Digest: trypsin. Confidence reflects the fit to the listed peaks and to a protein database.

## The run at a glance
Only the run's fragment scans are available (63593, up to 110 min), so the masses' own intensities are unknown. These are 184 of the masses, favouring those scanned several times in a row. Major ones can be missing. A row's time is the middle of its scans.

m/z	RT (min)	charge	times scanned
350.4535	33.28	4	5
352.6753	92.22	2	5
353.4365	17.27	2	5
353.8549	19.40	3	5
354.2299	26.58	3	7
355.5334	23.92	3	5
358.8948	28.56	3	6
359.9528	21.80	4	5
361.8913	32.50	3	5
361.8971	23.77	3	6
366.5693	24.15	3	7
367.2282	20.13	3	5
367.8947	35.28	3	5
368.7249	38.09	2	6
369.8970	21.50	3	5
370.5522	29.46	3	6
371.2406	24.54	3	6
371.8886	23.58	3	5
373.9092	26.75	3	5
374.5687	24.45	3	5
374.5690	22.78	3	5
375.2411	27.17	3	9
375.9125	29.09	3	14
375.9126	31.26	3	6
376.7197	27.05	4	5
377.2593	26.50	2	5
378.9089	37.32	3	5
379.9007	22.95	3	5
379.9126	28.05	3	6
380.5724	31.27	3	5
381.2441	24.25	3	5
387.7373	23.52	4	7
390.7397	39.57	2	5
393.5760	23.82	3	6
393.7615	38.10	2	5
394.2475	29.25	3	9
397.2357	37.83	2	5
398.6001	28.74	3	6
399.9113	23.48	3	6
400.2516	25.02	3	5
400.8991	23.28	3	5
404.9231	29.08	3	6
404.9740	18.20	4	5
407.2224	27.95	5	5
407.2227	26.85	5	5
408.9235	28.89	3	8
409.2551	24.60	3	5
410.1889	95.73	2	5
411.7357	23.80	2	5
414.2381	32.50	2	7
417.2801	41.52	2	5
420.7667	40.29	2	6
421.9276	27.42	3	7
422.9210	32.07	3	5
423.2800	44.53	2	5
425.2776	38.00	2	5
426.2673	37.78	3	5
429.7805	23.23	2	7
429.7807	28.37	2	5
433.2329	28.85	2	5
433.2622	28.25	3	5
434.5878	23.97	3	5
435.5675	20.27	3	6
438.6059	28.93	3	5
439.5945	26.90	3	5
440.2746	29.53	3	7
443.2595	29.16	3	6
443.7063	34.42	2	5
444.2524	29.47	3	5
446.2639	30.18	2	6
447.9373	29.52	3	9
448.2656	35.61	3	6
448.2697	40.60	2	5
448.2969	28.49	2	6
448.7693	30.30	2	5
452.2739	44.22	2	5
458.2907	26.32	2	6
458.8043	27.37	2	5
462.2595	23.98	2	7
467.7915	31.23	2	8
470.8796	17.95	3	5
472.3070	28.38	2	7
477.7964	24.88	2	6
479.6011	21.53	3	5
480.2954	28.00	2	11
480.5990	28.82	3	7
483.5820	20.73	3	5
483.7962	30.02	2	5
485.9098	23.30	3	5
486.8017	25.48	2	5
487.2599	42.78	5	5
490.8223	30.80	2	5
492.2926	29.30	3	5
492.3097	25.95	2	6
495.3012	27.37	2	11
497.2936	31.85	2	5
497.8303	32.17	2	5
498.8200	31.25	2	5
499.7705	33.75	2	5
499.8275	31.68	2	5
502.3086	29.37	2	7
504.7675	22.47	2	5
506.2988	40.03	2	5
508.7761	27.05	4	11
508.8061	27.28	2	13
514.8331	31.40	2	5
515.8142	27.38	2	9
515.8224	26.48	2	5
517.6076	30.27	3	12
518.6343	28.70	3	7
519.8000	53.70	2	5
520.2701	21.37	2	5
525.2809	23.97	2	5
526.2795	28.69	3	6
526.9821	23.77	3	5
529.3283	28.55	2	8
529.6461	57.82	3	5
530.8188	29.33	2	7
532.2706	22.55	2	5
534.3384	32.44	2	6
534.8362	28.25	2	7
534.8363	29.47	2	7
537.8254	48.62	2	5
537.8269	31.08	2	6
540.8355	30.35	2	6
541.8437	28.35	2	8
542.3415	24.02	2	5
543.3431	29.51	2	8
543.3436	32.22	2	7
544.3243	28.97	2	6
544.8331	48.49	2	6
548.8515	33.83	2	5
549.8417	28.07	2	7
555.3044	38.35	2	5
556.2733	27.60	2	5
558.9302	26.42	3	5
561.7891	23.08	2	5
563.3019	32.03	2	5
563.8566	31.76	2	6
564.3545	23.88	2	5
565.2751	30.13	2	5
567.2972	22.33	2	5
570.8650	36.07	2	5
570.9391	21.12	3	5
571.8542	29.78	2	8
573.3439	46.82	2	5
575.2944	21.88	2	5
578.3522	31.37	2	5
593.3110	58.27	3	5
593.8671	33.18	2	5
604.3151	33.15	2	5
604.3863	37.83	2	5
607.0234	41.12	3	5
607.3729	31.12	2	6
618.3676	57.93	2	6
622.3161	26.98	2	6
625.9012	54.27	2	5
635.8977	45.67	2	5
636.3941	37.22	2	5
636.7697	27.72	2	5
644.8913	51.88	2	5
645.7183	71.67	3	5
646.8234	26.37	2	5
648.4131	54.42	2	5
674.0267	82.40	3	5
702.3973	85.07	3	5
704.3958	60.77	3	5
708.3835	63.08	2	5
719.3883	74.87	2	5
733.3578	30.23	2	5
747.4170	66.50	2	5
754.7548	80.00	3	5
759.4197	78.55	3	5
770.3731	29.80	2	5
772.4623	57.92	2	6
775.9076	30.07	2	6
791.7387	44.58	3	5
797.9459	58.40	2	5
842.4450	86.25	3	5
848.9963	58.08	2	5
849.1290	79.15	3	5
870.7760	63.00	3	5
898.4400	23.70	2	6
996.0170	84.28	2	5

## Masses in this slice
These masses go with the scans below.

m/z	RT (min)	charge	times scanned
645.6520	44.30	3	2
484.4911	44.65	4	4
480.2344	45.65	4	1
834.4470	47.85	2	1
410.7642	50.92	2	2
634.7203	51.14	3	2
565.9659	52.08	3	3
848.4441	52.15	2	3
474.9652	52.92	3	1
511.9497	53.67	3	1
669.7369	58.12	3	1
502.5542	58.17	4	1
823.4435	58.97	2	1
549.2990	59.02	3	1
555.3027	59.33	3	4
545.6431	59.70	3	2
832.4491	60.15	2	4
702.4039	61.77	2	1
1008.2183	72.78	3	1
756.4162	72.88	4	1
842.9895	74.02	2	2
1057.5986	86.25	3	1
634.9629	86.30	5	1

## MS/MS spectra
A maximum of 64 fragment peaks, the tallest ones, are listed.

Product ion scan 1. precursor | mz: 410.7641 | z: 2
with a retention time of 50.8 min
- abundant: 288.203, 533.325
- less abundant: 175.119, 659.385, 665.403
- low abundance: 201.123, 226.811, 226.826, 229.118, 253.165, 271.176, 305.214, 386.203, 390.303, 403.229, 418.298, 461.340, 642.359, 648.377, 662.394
Peaks accounted for: no ion series assigned
Candidate sequences: no peptide assigned

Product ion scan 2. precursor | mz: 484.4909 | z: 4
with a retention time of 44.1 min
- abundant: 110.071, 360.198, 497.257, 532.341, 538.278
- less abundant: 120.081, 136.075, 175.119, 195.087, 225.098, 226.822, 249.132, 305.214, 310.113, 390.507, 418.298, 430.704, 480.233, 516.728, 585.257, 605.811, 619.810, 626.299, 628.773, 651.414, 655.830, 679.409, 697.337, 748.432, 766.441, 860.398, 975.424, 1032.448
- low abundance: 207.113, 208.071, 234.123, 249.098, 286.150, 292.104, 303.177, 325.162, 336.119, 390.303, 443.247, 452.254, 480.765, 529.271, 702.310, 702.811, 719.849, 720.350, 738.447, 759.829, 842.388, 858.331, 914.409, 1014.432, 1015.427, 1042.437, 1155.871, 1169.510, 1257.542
Peaks accounted for:
- 175.12: y1 +R
- 303.18: y2 +Q
- 360.20: y3 +G
- 497.26: y4 +H
- 249.13: y4 2+
- 626.30: y5 +E
- 697.34: y6 +A
- 860.40: y7 +Y
- 430.70: y7 2+
- 975.42: y8 +D
- 1032.45: y9 +G
- 516.73: y9 2+
- 1169.51: y10 +H
- 585.26: y10 2+
- 390.51: y10 3+
- 628.77: y11 2+ +S
- 702.31: y12 2+ +F
- 418.30: b1 +(tmtpro)-L
- 532.34: b2 +N
- 679.41: b3 +F
- 766.44: b4 +S
- 452.25: b5 2+ +H
- 480.77: b6 2+ +G
- 538.28: b7 2+ +D
- 619.81: b8 2+ +Y
- 719.85: b10 2+ +AE
- 286.15: y2-NH3
- 842.39: y7-H2O
- 1014.43: y9-H2O
- 1015.43: y9-NH3
- 748.43: b4-H2O
- 443.25: b5-H2O 2+
- 529.27: b7-H2O 2+
- 390.30: a1
- 651.41: a3
- 738.45: a4
- 480.23: parent-NH3 4+
- 195.09: internal HG
- 225.10: internal SH
- 310.11: internal HGD
- 336.12: internal GDY
- 110.07: Imm-H
- 120.08: Imm-F
- 136.08: Imm-Y
- 305.21: tag ion
- 702.81: y12 2+ M+1
- 720.35: b10 2+ M+1
Candidate sequences:
1. (tmtpro)-LNFSHGDYAEHGQR (confidence 99%)

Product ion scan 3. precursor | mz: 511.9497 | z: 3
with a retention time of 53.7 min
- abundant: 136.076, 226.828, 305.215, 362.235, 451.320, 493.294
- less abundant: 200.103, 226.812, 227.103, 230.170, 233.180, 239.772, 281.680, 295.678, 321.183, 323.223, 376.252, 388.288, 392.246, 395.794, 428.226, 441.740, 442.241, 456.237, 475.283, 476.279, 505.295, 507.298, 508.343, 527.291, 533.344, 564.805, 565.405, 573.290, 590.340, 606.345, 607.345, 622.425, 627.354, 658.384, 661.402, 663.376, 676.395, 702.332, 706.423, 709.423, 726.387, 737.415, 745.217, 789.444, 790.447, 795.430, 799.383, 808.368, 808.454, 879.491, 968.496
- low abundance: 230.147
Peaks accounted for:
- 428.23: y4
- 527.29: y5 +V
- 726.39: y7 +AQ
- 392.25: b1 +(tmtpro)-S
- 493.29: b2 +T
- 590.34: b3 +P
- 737.42: b4 +F
- 808.45: b5 +A
- 879.49: b6 +A
- 475.28: b2-H2O
- 790.45: b5-H2O
- 709.42: a4
- 305.22: tag ion
Candidate sequences:
1. (tmtpro)-STPFAAQVAAE(-h2o)R (confidence 85%)

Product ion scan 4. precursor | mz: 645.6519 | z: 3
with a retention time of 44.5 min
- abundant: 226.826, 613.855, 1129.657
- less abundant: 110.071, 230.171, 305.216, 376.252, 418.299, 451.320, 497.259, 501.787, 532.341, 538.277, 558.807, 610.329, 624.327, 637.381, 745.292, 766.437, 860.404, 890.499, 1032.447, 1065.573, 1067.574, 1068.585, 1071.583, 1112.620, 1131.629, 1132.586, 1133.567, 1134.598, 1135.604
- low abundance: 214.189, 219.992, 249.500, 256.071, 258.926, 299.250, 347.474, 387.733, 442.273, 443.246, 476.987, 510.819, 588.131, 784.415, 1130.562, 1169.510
The same neutral mass as scan 2, at another charge and at about the same time. Recurring here: that scan's b1, b2, b4, b7 2+, y4, y7, y9 and y10.
Peaks accounted for:
- 497.26: y4
- 860.40: y7 +YAE
- 1032.45: y9 +GD
- 1169.51: y10 +H
- 418.30: b1 +(tmtpro)-L
- 532.34: b2 +N
- 766.44: b4 +FS
- 538.28: b7 2+ +HGD
- 443.25: b5-H2O 2+
- 110.07: Imm-H
- 305.22: tag ion
Candidate sequences:
1. (tmtpro)-LNFSHGDYAEHGQR (confidence 90%)

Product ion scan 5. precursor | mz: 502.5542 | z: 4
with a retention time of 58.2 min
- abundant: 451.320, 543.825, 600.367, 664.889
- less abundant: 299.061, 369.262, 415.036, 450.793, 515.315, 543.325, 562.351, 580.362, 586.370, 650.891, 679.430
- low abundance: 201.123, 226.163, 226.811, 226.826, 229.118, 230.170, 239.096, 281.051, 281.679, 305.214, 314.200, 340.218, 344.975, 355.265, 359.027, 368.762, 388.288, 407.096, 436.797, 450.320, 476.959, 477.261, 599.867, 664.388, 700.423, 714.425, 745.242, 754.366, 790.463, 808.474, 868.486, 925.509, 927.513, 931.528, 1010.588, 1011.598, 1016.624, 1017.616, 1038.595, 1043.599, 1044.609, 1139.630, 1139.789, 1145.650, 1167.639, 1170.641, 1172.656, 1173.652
Peaks accounted for:
- 451.32: y1 +K(tmtpro)
- 226.16: y1 2+
- 580.36: y2 +E
- 679.43: y3 +V
- 340.22: y3 2+
- 808.47: y4 +E
- 369.26: b1 2+ +(tmtpro)-K(tmtpro)
- 450.79: b2 2+ +Y
- 515.32: b3 2+ +E
- 543.83: b4 2+ +G
- 600.37: b5 2+ +L
- 664.89: b6 2+ +E
- 714.43: b7 2+ +V
- 562.35: y2-H2O
- 281.68: y2-H2O 2+
- 790.46: y4-H2O
- 201.12: internal EV-CO
- 229.12: internal EV
- 305.21: tag ion
Candidate sequences:
1. (tmtpro)-K(tmtpro)YEGLEVEK(tmtpro) (confidence 99%)

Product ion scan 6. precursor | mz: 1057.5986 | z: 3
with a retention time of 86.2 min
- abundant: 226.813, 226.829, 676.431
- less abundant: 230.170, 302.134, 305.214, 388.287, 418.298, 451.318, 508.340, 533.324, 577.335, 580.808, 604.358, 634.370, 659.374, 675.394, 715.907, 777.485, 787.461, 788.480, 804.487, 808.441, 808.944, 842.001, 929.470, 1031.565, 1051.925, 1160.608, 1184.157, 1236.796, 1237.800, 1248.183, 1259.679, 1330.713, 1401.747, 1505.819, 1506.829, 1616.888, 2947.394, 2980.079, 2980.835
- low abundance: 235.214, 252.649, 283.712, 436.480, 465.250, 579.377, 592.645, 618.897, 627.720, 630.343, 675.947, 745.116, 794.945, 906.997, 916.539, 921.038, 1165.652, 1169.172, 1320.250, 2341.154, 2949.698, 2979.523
Peaks accounted for:
- 451.32: y1 +K(tmtpro)
- 508.34: y2 +G
- 579.38: y3 +A
- 676.43: y4 +P
- 804.49: y5 +Q
- 1236.80: y6 +K(tmtpro)
- 618.90: y6 2+
- 777.49: y9 2+ +GFL
- 842.00: y10 2+ +E
- 921.04: y12 2+ +AS
- 418.30: b1 +(tmtpro)-L
- 533.32: b2 +D
- 604.36: b3 +A
- 675.39: b4 +A
- 788.48: b5 +L
- 916.54: b6 +Q
- 1031.57: b7 +D
- 1160.61: b8 +E
- 1259.68: b9 +V
- 1330.71: b10 +A
- 1401.75: b11 +A
- 1184.16: b17 2+
- 1248.18: b18 2+ +Q
- 787.46: y5-NH3
- 1051.93: parent-NH3 3+
- 305.21: tag ion
- 1237.80: y6 M+1
Candidate sequences:
1. (tmtpro)-LDAALQDEVAASEGFLK(tmtpro)QPAGK(tmtpro) (confidence 99%)

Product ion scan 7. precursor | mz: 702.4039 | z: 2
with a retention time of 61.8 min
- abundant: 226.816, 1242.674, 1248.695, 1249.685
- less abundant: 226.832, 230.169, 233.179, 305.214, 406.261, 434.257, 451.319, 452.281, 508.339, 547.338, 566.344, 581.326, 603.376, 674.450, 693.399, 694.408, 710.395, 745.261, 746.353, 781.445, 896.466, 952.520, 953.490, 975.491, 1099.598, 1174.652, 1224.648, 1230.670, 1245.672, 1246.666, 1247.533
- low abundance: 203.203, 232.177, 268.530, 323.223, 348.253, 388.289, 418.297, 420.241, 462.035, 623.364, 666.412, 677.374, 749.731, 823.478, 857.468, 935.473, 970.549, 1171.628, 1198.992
Peaks accounted for:
- 451.32: y1 +K(tmtpro)
- 508.34: y2 +G
- 623.36: y3 +D
- 710.40: y4 +S
- 823.48: y5 +I
- 952.52: y6 +E
- 452.28: b1 +(tmtpro)-F
- 581.33: b2 +E
- 694.41: b3 +I
- 781.45: b4 +S
- 896.47: b5 +D
- 953.49: b6 +G
- 935.47: b6-H2O
- 666.41: a3
- 693.40: parent-H2O 2+
- 305.21: tag ion
Candidate sequences:
1. (tmtpro)-FEISDGK(tmtpro) (confidence 99%)

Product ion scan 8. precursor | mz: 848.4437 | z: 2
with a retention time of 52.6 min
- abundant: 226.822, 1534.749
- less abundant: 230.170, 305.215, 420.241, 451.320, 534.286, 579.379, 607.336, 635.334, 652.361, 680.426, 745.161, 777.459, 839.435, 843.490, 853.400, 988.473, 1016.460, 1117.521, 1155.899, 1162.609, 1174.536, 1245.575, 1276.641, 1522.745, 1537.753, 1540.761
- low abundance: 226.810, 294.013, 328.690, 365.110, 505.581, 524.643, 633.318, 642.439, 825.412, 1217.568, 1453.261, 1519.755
Peaks accounted for:
- 451.32: y1 +K(tmtpro)
- 579.38: y3 +GA
- 680.43: y4 +T
- 843.49: y5 +Y
- 1162.61: y7 +TW(diox)
- 1276.64: y8 +N
- 420.24: b1 +(tmtpro)-D
- 534.29: b2 +N
- 635.33: b3 +T
- 853.40: b4 +W(diox)
- 1016.46: b5 +Y
- 1117.52: b6 +T
- 1174.54: b7 +G
- 1245.58: b8 +A
- 607.34: a3
- 825.41: a4
- 988.47: a5
- 839.44: parent-H2O 2+
- 305.22: tag ion
Candidate sequences:
1. (tmtpro)-DNTW(diox)YTGAK(tmtpro) (confidence 90%)

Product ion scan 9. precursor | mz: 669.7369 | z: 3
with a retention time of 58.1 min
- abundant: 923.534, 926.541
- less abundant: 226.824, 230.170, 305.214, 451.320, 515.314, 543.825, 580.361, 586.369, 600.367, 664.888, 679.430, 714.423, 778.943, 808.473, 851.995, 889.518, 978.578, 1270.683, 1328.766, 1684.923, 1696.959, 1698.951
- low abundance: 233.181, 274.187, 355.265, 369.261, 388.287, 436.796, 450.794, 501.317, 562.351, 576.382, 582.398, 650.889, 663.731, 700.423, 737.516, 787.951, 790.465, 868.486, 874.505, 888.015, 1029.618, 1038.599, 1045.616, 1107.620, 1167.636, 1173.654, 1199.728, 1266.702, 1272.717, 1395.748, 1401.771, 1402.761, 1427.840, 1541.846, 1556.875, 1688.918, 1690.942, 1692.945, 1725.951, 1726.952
The same neutral mass as scan 5, in a different charge state and at about the same time. Recurring here: scan 5's b4 2+, b5 2+, b6 2+, b7 2+, y1, y2, y3 and y4.
Peaks accounted for:
- 451.32: y1 +K(tmtpro)
- 580.36: y2 +E
- 679.43: y3 +V
- 808.47: y4 +E
- 978.58: y6 +GL
- 1107.62: y7 +E
- 1270.68: y8 +Y
- 737.52: b1 +(tmtpro)-K(tmtpro)
- 369.26: b1 2+
- 450.79: b2 2+ +Y
- 1029.62: b3 +E
- 515.31: b3 2+
- 543.83: b4 2+ +G
- 1199.73: b5 +L
- 600.37: b5 2+
- 1328.77: b6 +E
- 664.89: b6 2+
- 1427.84: b7 +V
- 714.42: b7 2+
- 1556.88: b8 +E
- 778.94: b8 2+
- 562.35: y2-H2O
- 790.47: y4-H2O
- 663.73: parent-H2O 3+
- 305.21: tag ion
Candidate sequences:
1. (tmtpro)-K(tmtpro)YEGLEVEK(tmtpro) (confidence 99%)

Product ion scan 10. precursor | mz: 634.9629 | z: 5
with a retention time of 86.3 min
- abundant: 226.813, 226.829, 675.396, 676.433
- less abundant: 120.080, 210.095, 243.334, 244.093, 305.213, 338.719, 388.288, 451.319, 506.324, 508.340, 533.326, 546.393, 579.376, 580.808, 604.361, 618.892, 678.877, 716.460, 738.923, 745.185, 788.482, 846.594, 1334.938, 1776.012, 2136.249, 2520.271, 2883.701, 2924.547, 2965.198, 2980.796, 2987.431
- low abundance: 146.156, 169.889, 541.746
The same neutral mass as scan 6, in a different charge state and at about the same time. Shared peaks include that scan's b3, b4, b5, y1, y2, y3, y4 and y6 2+.
Peaks accounted for:
- 451.32: y1 +K(tmtpro)
- 508.34: y2 +G
- 579.38: y3 +A
- 676.43: y4 +P
- 338.72: y4 2+
- 618.89: y6 2+ +K(tmtpro)Q
- 533.33: b2 +(tmtpro)-LD
- 604.36: b3 +A
- 675.40: b4 +A
- 788.48: b5 +L
- 120.08: Imm-F
- 305.21: tag ion
Candidate sequences:
1. (tmtpro)-LDAALQDEVAASEGFLK(tmtpro)QPAGK(tmtpro) (confidence 90%)

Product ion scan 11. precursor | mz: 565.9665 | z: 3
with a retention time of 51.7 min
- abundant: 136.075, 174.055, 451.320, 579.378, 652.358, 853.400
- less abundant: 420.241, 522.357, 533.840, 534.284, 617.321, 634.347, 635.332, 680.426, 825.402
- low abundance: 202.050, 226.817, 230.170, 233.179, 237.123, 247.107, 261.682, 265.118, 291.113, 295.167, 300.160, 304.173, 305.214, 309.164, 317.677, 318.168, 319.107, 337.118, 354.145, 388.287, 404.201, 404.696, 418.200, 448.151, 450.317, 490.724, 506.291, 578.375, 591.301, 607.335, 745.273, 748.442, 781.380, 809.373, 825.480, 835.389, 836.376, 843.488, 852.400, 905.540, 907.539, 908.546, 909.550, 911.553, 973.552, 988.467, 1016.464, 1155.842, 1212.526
Same neutral mass as scan 8, in a different charge state. The peaks in common include scan 8's b2, b3, b4, b5, y1, y3, y4 and y5.
Peaks accounted for:
- 451.32: y1 +K(tmtpro)
- 522.36: y2 +A
- 261.68: y2 2+
- 579.38: y3 +G
- 680.43: y4 +T
- 843.49: y5 +Y
- 420.24: b1 +(tmtpro)-D
- 534.28: b2 +N
- 635.33: b3 +T
- 853.40: b4 +W(diox)
- 1016.46: b5 +Y
- 825.48: y5-H2O
- 617.32: b3-H2O
- 835.39: b4-H2O
- 836.38: b4-NH3
- 506.29: a2
- 607.34: a3
- 825.40: a4
- 988.47: a5
- 237.12: internal YT-CO
- 247.11: internal YT-H2O
- 265.12: internal YT
- 136.08: Imm-Y
- 305.21: tag ion
Candidate sequences:
1. (tmtpro)-DNTW(diox)YTGAK(tmtpro) (confidence 90%)

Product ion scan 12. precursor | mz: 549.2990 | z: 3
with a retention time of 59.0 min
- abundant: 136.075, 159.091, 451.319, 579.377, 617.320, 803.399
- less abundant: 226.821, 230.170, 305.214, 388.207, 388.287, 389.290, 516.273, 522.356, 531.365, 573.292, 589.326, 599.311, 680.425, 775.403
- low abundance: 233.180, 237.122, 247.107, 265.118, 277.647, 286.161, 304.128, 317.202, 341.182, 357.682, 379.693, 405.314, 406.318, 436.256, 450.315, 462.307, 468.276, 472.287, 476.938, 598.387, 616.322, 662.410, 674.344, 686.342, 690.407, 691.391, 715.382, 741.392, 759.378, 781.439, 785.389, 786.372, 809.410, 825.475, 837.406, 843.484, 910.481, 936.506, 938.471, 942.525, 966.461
Compared with scan 8, this peptide measures about 50.00 Da lighter. Recurring here: scan 8's y1, y3, y4 and y5. Shifted by that mass: scan 8's b4 to 803.40, b5 to 966.46.
Peaks accounted for:
- 451.32: y1 +K(tmtpro)
- 522.36: y2 +A
- 579.38: y3 +G
- 680.43: y4 +T
- 843.48: y5 +Y
- 516.27: b2 +(tmtpro)-D(-h2o)N
- 617.32: b3 +T
- 803.40: b4 +W
- 966.46: b5 +Y
- 662.41: y4-H2O
- 825.48: y5-H2O
- 599.31: b3-H2O
- 785.39: b4-H2O
- 786.37: b4-NH3
- 589.33: a3
- 775.40: a4
- 938.47: a5
- 237.12: internal YT-CO
- 247.11: internal YT-H2O
- 265.12: internal YT
- 136.08: Imm-Y
- 159.09: Imm-W
- 305.21: tag ion
Candidate sequences:
1. (tmtpro)-D(-h2o)NTWYTGAK(tmtpro) (confidence 85%)

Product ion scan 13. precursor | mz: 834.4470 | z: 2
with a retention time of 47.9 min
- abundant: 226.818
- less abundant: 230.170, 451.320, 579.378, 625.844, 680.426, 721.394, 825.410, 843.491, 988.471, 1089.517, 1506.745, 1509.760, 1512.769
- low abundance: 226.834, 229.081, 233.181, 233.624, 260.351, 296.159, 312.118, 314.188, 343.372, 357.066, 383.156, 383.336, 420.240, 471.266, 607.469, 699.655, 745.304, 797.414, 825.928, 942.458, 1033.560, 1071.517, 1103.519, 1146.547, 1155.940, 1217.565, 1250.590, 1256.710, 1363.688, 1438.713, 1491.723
Relative to scan 12, this peptide measures about 22.00 Da heavier. The peaks in common include scan 12's y1, y3, y4 and y5. Moved by the same mass: scan 12's b4 to 825.41, b5 to 988.47.
Peaks accounted for:
- 451.32: y1 +K(tmtpro)
- 579.38: y3 +GA
- 680.43: y4 +T
- 843.49: y5 +Y
- 1033.56: y6 +W(kyn)
- 420.24: b1 +(tmtpro)-D
- 825.41: b4 +NTW(kyn)
- 988.47: b5 +Y
- 1089.52: b6 +T
- 1146.55: b7 +G
- 1217.57: b8 +A
- 1071.52: b6-H2O
- 797.41: a4
- 825.93: parent-NH3 2+
Candidate sequences:
1. (tmtpro)-DNTW(kyn)YTGAK(tmtpro) (confidence 90%)

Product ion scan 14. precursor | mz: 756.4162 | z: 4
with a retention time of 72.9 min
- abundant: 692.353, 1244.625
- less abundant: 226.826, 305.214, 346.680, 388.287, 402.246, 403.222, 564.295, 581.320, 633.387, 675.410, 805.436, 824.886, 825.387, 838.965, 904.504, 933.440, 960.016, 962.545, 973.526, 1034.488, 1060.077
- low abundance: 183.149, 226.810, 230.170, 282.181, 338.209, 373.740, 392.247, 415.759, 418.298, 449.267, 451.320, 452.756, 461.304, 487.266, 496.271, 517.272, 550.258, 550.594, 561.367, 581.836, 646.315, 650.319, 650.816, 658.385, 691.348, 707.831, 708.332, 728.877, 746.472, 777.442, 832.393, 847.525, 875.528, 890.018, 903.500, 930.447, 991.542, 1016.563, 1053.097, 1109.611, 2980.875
Peaks accounted for:
- 402.25: y3 +VQR
- 517.27: y4 +D
- 646.32: y5 +E
- 832.39: y6 +W
- 933.44: y7 +T
- 1034.49: y8 +T
- 1244.63: y10 +PI
- 838.97: y11 2+ +K(tmtpro)
- 960.02: y13 2+ +NQ
- 1016.56: y14 2+ +I
- 1060.08: y15 2+ +S
- 1109.61: y16 2+ +V
- 392.25: b1 +(tmtpro)-S
- 449.27: b2 +G
- 564.30: b3 +D
- 692.35: b4 +Q
- 805.44: b5 +I
- 904.50: b6 +V
- 991.54: b7 +S
- 890.02: b11 2+
- 973.53: b7-H2O
- 777.44: a5
- 561.37: internal QK(tmtpro)
- 675.41: internal NQK(tmtpro)
- 305.21: tag ion
Candidate sequences:
1. (tmtpro)-SGDQIVSINQK(tmtpro)PITTWEDVQR (confidence 99%)

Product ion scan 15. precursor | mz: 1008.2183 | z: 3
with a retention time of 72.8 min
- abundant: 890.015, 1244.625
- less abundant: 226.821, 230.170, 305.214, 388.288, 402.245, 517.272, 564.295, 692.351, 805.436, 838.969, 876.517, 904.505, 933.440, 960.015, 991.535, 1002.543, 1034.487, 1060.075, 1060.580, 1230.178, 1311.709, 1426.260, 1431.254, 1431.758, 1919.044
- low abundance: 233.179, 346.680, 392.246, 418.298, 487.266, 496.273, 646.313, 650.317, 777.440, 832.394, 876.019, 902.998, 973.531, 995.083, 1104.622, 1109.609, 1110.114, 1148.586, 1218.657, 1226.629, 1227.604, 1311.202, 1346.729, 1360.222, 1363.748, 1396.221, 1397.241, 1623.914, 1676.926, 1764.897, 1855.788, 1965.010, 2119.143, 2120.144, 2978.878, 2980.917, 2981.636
The same neutral mass as scan 14, in a different charge state and at about the same time. Shared peaks include that scan's y6, y7, y8, y10, y11 2+, y13 2+, y15 2+ and y16 2+.
Peaks accounted for:
- 402.25: y3 +VQR
- 517.27: y4 +D
- 646.31: y5 +E
- 832.39: y6 +W
- 933.44: y7 +T
- 1034.49: y8 +T
- 1244.63: y10 +PI
- 1676.93: y11 +K(tmtpro)
- 838.97: y11 2+
- 903.00: y12 2+ +Q
- 960.02: y13 2+ +N
- 2119.14: y15 +SI
- 1060.08: y15 2+
- 1109.61: y16 2+ +V
- 1230.18: y18 2+ +QI
- 392.25: b1 +(tmtpro)-S
- 564.30: b3 +GD
- 692.35: b4 +Q
- 805.44: b5 +I
- 904.51: b6 +V
- 991.54: b7 +S
- 1104.62: b8 +I
- 1218.66: b9 +N
- 1346.73: b10 +Q
- 890.02: b11 2+ +K(tmtpro)
- 995.08: b13 2+ +PI
- 1311.20: b18 2+
- 1227.60: y10-NH3
- 973.53: b7-H2O
- 777.44: a5
- 1002.54: parent-NH3 3+
- 305.21: tag ion
- 1060.58: y15 2+ M+1
- 1110.11: y16 2+ M+1
- 1311.71: b18 2+ M+1
- 2120.14: y15 M+1
Candidate sequences:
1. (tmtpro)-SGDQIVSINQK(tmtpro)PITTWEDVQR (confidence 99%)

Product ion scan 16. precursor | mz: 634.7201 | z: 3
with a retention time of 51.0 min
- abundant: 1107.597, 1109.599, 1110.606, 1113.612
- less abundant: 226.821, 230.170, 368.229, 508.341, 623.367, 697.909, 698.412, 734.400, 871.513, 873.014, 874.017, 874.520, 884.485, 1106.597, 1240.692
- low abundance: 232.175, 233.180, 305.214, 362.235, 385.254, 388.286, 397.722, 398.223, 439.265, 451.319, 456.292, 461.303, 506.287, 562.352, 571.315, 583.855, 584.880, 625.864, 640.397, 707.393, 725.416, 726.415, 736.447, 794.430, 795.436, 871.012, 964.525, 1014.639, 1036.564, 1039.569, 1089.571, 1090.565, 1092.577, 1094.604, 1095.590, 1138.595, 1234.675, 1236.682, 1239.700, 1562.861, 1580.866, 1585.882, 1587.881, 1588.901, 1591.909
Peaks accounted for:
- 451.32: y1 +K(tmtpro)
- 508.34: y2 +G
- 623.37: y3 +N(deam)
- 736.45: y4 +I
- 584.88: y5 2+ +K(tmtpro)
- 506.29: b2 +(tmtpro)-SN
- 734.40: b4 +LD
- 583.86: b5 2+ +K(tmtpro)
- 640.40: b6 2+ +I
- 697.91: b7 2+ +N(deam)
- 726.42: b8 2+ +G
- 305.21: tag ion
- 698.41: b7 2+ M+1
Candidate sequences:
1. (tmtpro)-SNLDK(tmtpro)IN(deam)GK(tmtpro) (confidence 99%)

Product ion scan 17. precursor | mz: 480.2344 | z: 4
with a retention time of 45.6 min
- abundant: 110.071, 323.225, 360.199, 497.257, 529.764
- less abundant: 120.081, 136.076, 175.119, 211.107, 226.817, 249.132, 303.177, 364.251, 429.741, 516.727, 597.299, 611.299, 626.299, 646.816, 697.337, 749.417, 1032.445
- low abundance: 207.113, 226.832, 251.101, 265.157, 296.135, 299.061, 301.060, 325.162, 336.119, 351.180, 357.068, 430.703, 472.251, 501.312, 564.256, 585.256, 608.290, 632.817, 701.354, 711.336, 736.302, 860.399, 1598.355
Relative to scan 4, this peptide measures about 17.03 Da lighter. The peaks in common include that scan's y4, y7 and y9. Shifted by that mass, divided by the ion's charge: scan 4's b4 to 749.42, b7 2+ to 529.76.
Peaks accounted for:
- 175.12: y1 +R
- 303.18: y2 +Q
- 360.20: y3 +G
- 497.26: y4 +H
- 249.13: y4 2+
- 626.30: y5 +E
- 697.34: y6 +A
- 860.40: y7 +Y
- 430.70: y7 2+
- 1032.45: y9 +GD
- 516.73: y9 2+
- 585.26: y10 2+ +H
- 749.42: b4
- 472.25: b6 2+ +HG
- 529.76: b7 2+ +D
- 611.30: b8 2+ +Y
- 646.82: b9 2+ +A
- 711.34: b10 2+ +E
- 608.29: y5-H2O
- 336.12: internal GDY
- 110.07: Imm-H
- 120.08: Imm-F
- 136.08: Imm-Y
Candidate sequences:
1. (tmtpro)-LN(-nh3)FSHGDYAEHGQR (confidence 70%)

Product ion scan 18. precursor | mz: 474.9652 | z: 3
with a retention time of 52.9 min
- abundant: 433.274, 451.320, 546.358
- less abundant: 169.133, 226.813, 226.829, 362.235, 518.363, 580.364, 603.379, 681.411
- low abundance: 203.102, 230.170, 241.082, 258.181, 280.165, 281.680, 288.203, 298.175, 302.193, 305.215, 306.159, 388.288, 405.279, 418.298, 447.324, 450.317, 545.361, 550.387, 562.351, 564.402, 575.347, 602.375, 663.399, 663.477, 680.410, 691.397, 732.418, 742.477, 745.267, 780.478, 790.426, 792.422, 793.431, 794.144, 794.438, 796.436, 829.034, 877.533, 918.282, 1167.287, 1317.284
Peaks accounted for:
- 451.32: y1 +K(tmtpro)
- 580.36: y2 +E
- 681.41: y3 +T
- 780.48: y4 +V
- 877.53: y5 +P
- 433.27: b1 +(tmtpro)-Q
- 546.36: b2 +I
- 742.48: b4 +PV
- 562.35: y2-H2O
- 281.68: y2-H2O 2+
- 663.40: y3-H2O
- 405.28: a1
- 518.36: a2
- 280.17: internal PVT-H2O
- 298.18: internal PVT
- 305.22: tag ion
Candidate sequences:
1. (tmtpro)-QIPVTEK(tmtpro) (confidence 99%)

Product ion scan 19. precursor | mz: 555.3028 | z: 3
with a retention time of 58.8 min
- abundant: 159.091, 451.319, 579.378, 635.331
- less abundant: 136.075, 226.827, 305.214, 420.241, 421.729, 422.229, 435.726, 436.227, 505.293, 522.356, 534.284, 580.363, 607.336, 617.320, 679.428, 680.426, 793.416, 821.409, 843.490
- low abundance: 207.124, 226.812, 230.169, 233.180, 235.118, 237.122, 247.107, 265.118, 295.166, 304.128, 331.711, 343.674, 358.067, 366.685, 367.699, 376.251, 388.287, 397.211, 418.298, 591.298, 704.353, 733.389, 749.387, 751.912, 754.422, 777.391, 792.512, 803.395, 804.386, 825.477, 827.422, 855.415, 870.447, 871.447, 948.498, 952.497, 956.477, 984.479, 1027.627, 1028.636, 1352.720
Against scan 13, this peptide measures about 3.99 Da lighter. Recurring here: that scan's b1, y1, y3, y4 and y5. Shifted by that mass: that scan's b4 to 821.41, b5 to 984.48.
Peaks accounted for:
- 451.32: y1 +K(tmtpro)
- 522.36: y2 +A
- 579.38: y3 +G
- 680.43: y4 +T
- 843.49: y5 +Y
- 420.24: b1 +(tmtpro)-D
- 534.28: b2 +N
- 635.33: b3 +T
- 821.41: b4 +W
- 984.48: b5 +Y
- 331.71: y4-H2O 2+
- 825.48: y5-H2O
- 617.32: b3-H2O
- 803.40: b4-H2O
- 804.39: b4-NH3
- 607.34: a3
- 793.42: a4
- 956.48: a5
- 237.12: internal YT-CO
- 247.11: internal YT-H2O
- 265.12: internal YT
- 136.08: Imm-Y
- 159.09: Imm-W
- 305.21: tag ion
Candidate sequences:
1. (tmtpro)-DNTWYTGAK(tmtpro) (confidence 99%)
Probably co-isolated: (tmtpro)-AEMPHLVEK(tmtpro) [z=3] - b2 505.29, y2 580.36, y3 679.43, b4 733.39, y4 792.51, b5 870.45

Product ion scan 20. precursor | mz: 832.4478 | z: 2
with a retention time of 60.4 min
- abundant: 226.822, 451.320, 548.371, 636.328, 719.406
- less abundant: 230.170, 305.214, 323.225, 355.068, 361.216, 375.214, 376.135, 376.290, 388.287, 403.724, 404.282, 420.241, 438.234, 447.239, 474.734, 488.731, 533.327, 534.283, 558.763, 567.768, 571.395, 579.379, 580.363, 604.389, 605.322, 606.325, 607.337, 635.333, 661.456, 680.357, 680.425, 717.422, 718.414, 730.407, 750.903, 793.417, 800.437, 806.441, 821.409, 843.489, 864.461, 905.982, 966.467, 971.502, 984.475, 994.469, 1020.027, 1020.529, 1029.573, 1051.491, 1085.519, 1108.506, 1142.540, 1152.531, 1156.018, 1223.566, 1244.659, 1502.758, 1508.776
Same neutral mass as scan 19, at another charge, but 2 min later. The peaks in common include scan 19's b2, b3, b4, b5, y1, y3, y4 and y5.
Peaks accounted for:
- 451.32: y1 +K(tmtpro)
- 579.38: y3 +GA
- 680.43: y4 +T
- 843.49: y5 +Y
- 1029.57: y6 +W
- 1244.66: y8 +NT
- 420.24: b1 +(tmtpro)-D
- 534.28: b2 +N
- 635.33: b3 +T
- 821.41: b4 +W
- 984.48: b5 +Y
- 1085.52: b6 +T
- 1142.54: b7 +G
- 966.47: b5-H2O
- 607.34: a3
- 793.42: a4
- 305.21: tag ion
Candidate sequences:
1. (tmtpro)-DNTWYTGAK(tmtpro) (confidence 99%)

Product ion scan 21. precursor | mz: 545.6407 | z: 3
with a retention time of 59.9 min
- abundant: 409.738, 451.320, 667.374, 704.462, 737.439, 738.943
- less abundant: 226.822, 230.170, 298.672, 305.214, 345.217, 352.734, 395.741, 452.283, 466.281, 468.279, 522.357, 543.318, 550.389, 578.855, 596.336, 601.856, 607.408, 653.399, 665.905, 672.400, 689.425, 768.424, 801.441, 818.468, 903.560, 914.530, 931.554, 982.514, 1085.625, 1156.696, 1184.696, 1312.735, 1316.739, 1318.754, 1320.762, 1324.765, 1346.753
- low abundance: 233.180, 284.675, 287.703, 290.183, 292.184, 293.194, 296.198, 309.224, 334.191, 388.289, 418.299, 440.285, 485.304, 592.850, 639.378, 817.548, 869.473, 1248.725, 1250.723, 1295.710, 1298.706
Peaks accounted for:
- 451.32: y1 +K(tmtpro)
- 522.36: y2 +A
- 653.40: y3 +M
- 768.42: y4 +D
- 869.47: y5 +T
- 468.28: b1 +(tmtpro)-Y
- 596.34: b2 +Q
- 667.37: b3 +A
- 982.51: b6 +VTD
- 440.29: a1
- 639.38: a3
- 305.21: tag ion
Candidate sequences:
1. (tmtpro)-YQAVTDMAK(tmtpro) (confidence 99%)
Probably co-isolated: (tmtpro)-LRDELPGVK(tmtpro) [z=3] - y2 550.39, y3 607.41, b3 689.43, y4 704.46, y5 817.55, b4 818.47, b5 931.55, b7 1085.63, b8 1184.70

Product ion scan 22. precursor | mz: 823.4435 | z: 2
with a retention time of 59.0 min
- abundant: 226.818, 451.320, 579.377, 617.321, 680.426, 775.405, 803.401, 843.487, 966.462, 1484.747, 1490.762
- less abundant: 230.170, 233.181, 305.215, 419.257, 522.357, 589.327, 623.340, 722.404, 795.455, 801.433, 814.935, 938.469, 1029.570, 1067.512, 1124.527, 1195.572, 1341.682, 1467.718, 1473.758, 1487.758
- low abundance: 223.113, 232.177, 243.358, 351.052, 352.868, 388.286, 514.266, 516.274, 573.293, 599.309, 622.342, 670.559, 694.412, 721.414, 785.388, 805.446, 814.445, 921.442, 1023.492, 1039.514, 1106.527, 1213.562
The same neutral mass as scan 12, in a different charge state and at about the same time. Recurring here: that scan's b3, b4, b5, y1, y2, y3, y4 and y5.
Peaks accounted for:
- 451.32: y1 +K(tmtpro)
- 522.36: y2 +A
- 579.38: y3 +G
- 680.43: y4 +T
- 843.49: y5 +Y
- 1029.57: y6 +W
- 516.27: b2 +(tmtpro)-D(-h2o)N
- 617.32: b3 +T
- 803.40: b4 +W
- 966.46: b5 +Y
- 1067.51: b6 +T
- 1124.53: b7 +G
- 1195.57: b8 +A
- 599.31: b3-H2O
- 785.39: b4-H2O
- 1106.53: b7-H2O
- 589.33: a3
- 775.41: a4
- 938.47: a5
- 1039.51: a6
- 814.45: parent-H2O 2+
- 814.94: parent-NH3 2+
- 305.22: tag ion
Candidate sequences:
1. (tmtpro)-D(-h2o)NTWYTGAK(tmtpro) (confidence 80%)
2. (tmtpro)-DNT(-h2o)WYTGAK(tmtpro) (confidence 5%)

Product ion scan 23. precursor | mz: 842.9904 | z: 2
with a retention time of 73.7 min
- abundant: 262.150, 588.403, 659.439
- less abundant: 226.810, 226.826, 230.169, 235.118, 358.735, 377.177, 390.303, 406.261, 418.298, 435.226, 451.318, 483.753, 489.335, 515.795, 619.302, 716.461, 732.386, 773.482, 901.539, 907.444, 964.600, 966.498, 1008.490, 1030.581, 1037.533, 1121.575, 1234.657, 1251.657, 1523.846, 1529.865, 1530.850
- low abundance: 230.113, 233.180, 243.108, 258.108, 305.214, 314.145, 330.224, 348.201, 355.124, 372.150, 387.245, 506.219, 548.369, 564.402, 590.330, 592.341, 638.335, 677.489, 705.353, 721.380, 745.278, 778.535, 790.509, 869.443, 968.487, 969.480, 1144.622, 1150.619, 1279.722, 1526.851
Peaks accounted for:
- 451.32: y1 +K(tmtpro)
- 564.40: y2 +L
- 677.49: y3 +L
- 778.54: y4 +T
- 964.60: y6 +GE
- 1279.72: y8 +WE
- 406.26: b1 +(tmtpro)-T
- 592.34: b2 +W
- 721.38: b3 +E
- 907.44: b5 +GE
- 1008.49: b6 +T
- 1121.58: b7 +L
- 1234.66: b8 +L
- 305.21: tag ion
Candidate sequences:
1. (tmtpro)-TWEGETLLK(tmtpro) (confidence 90%)

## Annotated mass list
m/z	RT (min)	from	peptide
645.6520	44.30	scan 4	(tmtpro)-LNFSHGDYAEHGQR
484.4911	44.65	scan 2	(tmtpro)-LNFSHGDYAEHGQR
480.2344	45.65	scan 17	(tmtpro)-LN(-nh3)FSHGDYAEHGQR (uncertain)
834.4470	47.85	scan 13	(tmtpro)-DNTW(kyn)YTGAK(tmtpro)
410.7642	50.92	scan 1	unlabelled
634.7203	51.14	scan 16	(tmtpro)-SNLDK(tmtpro)IN(deam)GK(tmtpro)
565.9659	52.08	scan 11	(tmtpro)-DNTW(diox)YTGAK(tmtpro)
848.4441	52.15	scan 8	(tmtpro)-DNTW(diox)YTGAK(tmtpro)
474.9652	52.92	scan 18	(tmtpro)-QIPVTEK(tmtpro)
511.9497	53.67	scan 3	(tmtpro)-STPFAAQVAAE(-h2o)R
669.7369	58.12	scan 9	(tmtpro)-K(tmtpro)YEGLEVEK(tmtpro)
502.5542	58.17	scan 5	(tmtpro)-K(tmtpro)YEGLEVEK(tmtpro)
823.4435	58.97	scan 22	(tmtpro)-D(-h2o)NTWYTGAK(tmtpro) (site uncertain)
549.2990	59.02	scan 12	(tmtpro)-D(-h2o)NTWYTGAK(tmtpro)
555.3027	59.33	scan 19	(tmtpro)-DNTWYTGAK(tmtpro)
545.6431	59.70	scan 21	(tmtpro)-YQAVTDMAK(tmtpro)
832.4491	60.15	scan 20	(tmtpro)-DNTWYTGAK(tmtpro)
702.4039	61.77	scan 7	(tmtpro)-FEISDGK(tmtpro)
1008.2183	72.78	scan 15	(tmtpro)-SGDQIVSINQK(tmtpro)PITTWEDVQR
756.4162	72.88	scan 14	(tmtpro)-SGDQIVSINQK(tmtpro)PITTWEDVQR
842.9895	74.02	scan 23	(tmtpro)-TWEGETLLK(tmtpro)
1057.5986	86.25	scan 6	(tmtpro)-LDAALQDEVAASEGFLK(tmtpro)QPAGK(tmtpro)
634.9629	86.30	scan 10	(tmtpro)-LDAALQDEVAASEGFLK(tmtpro)QPAGK(tmtpro)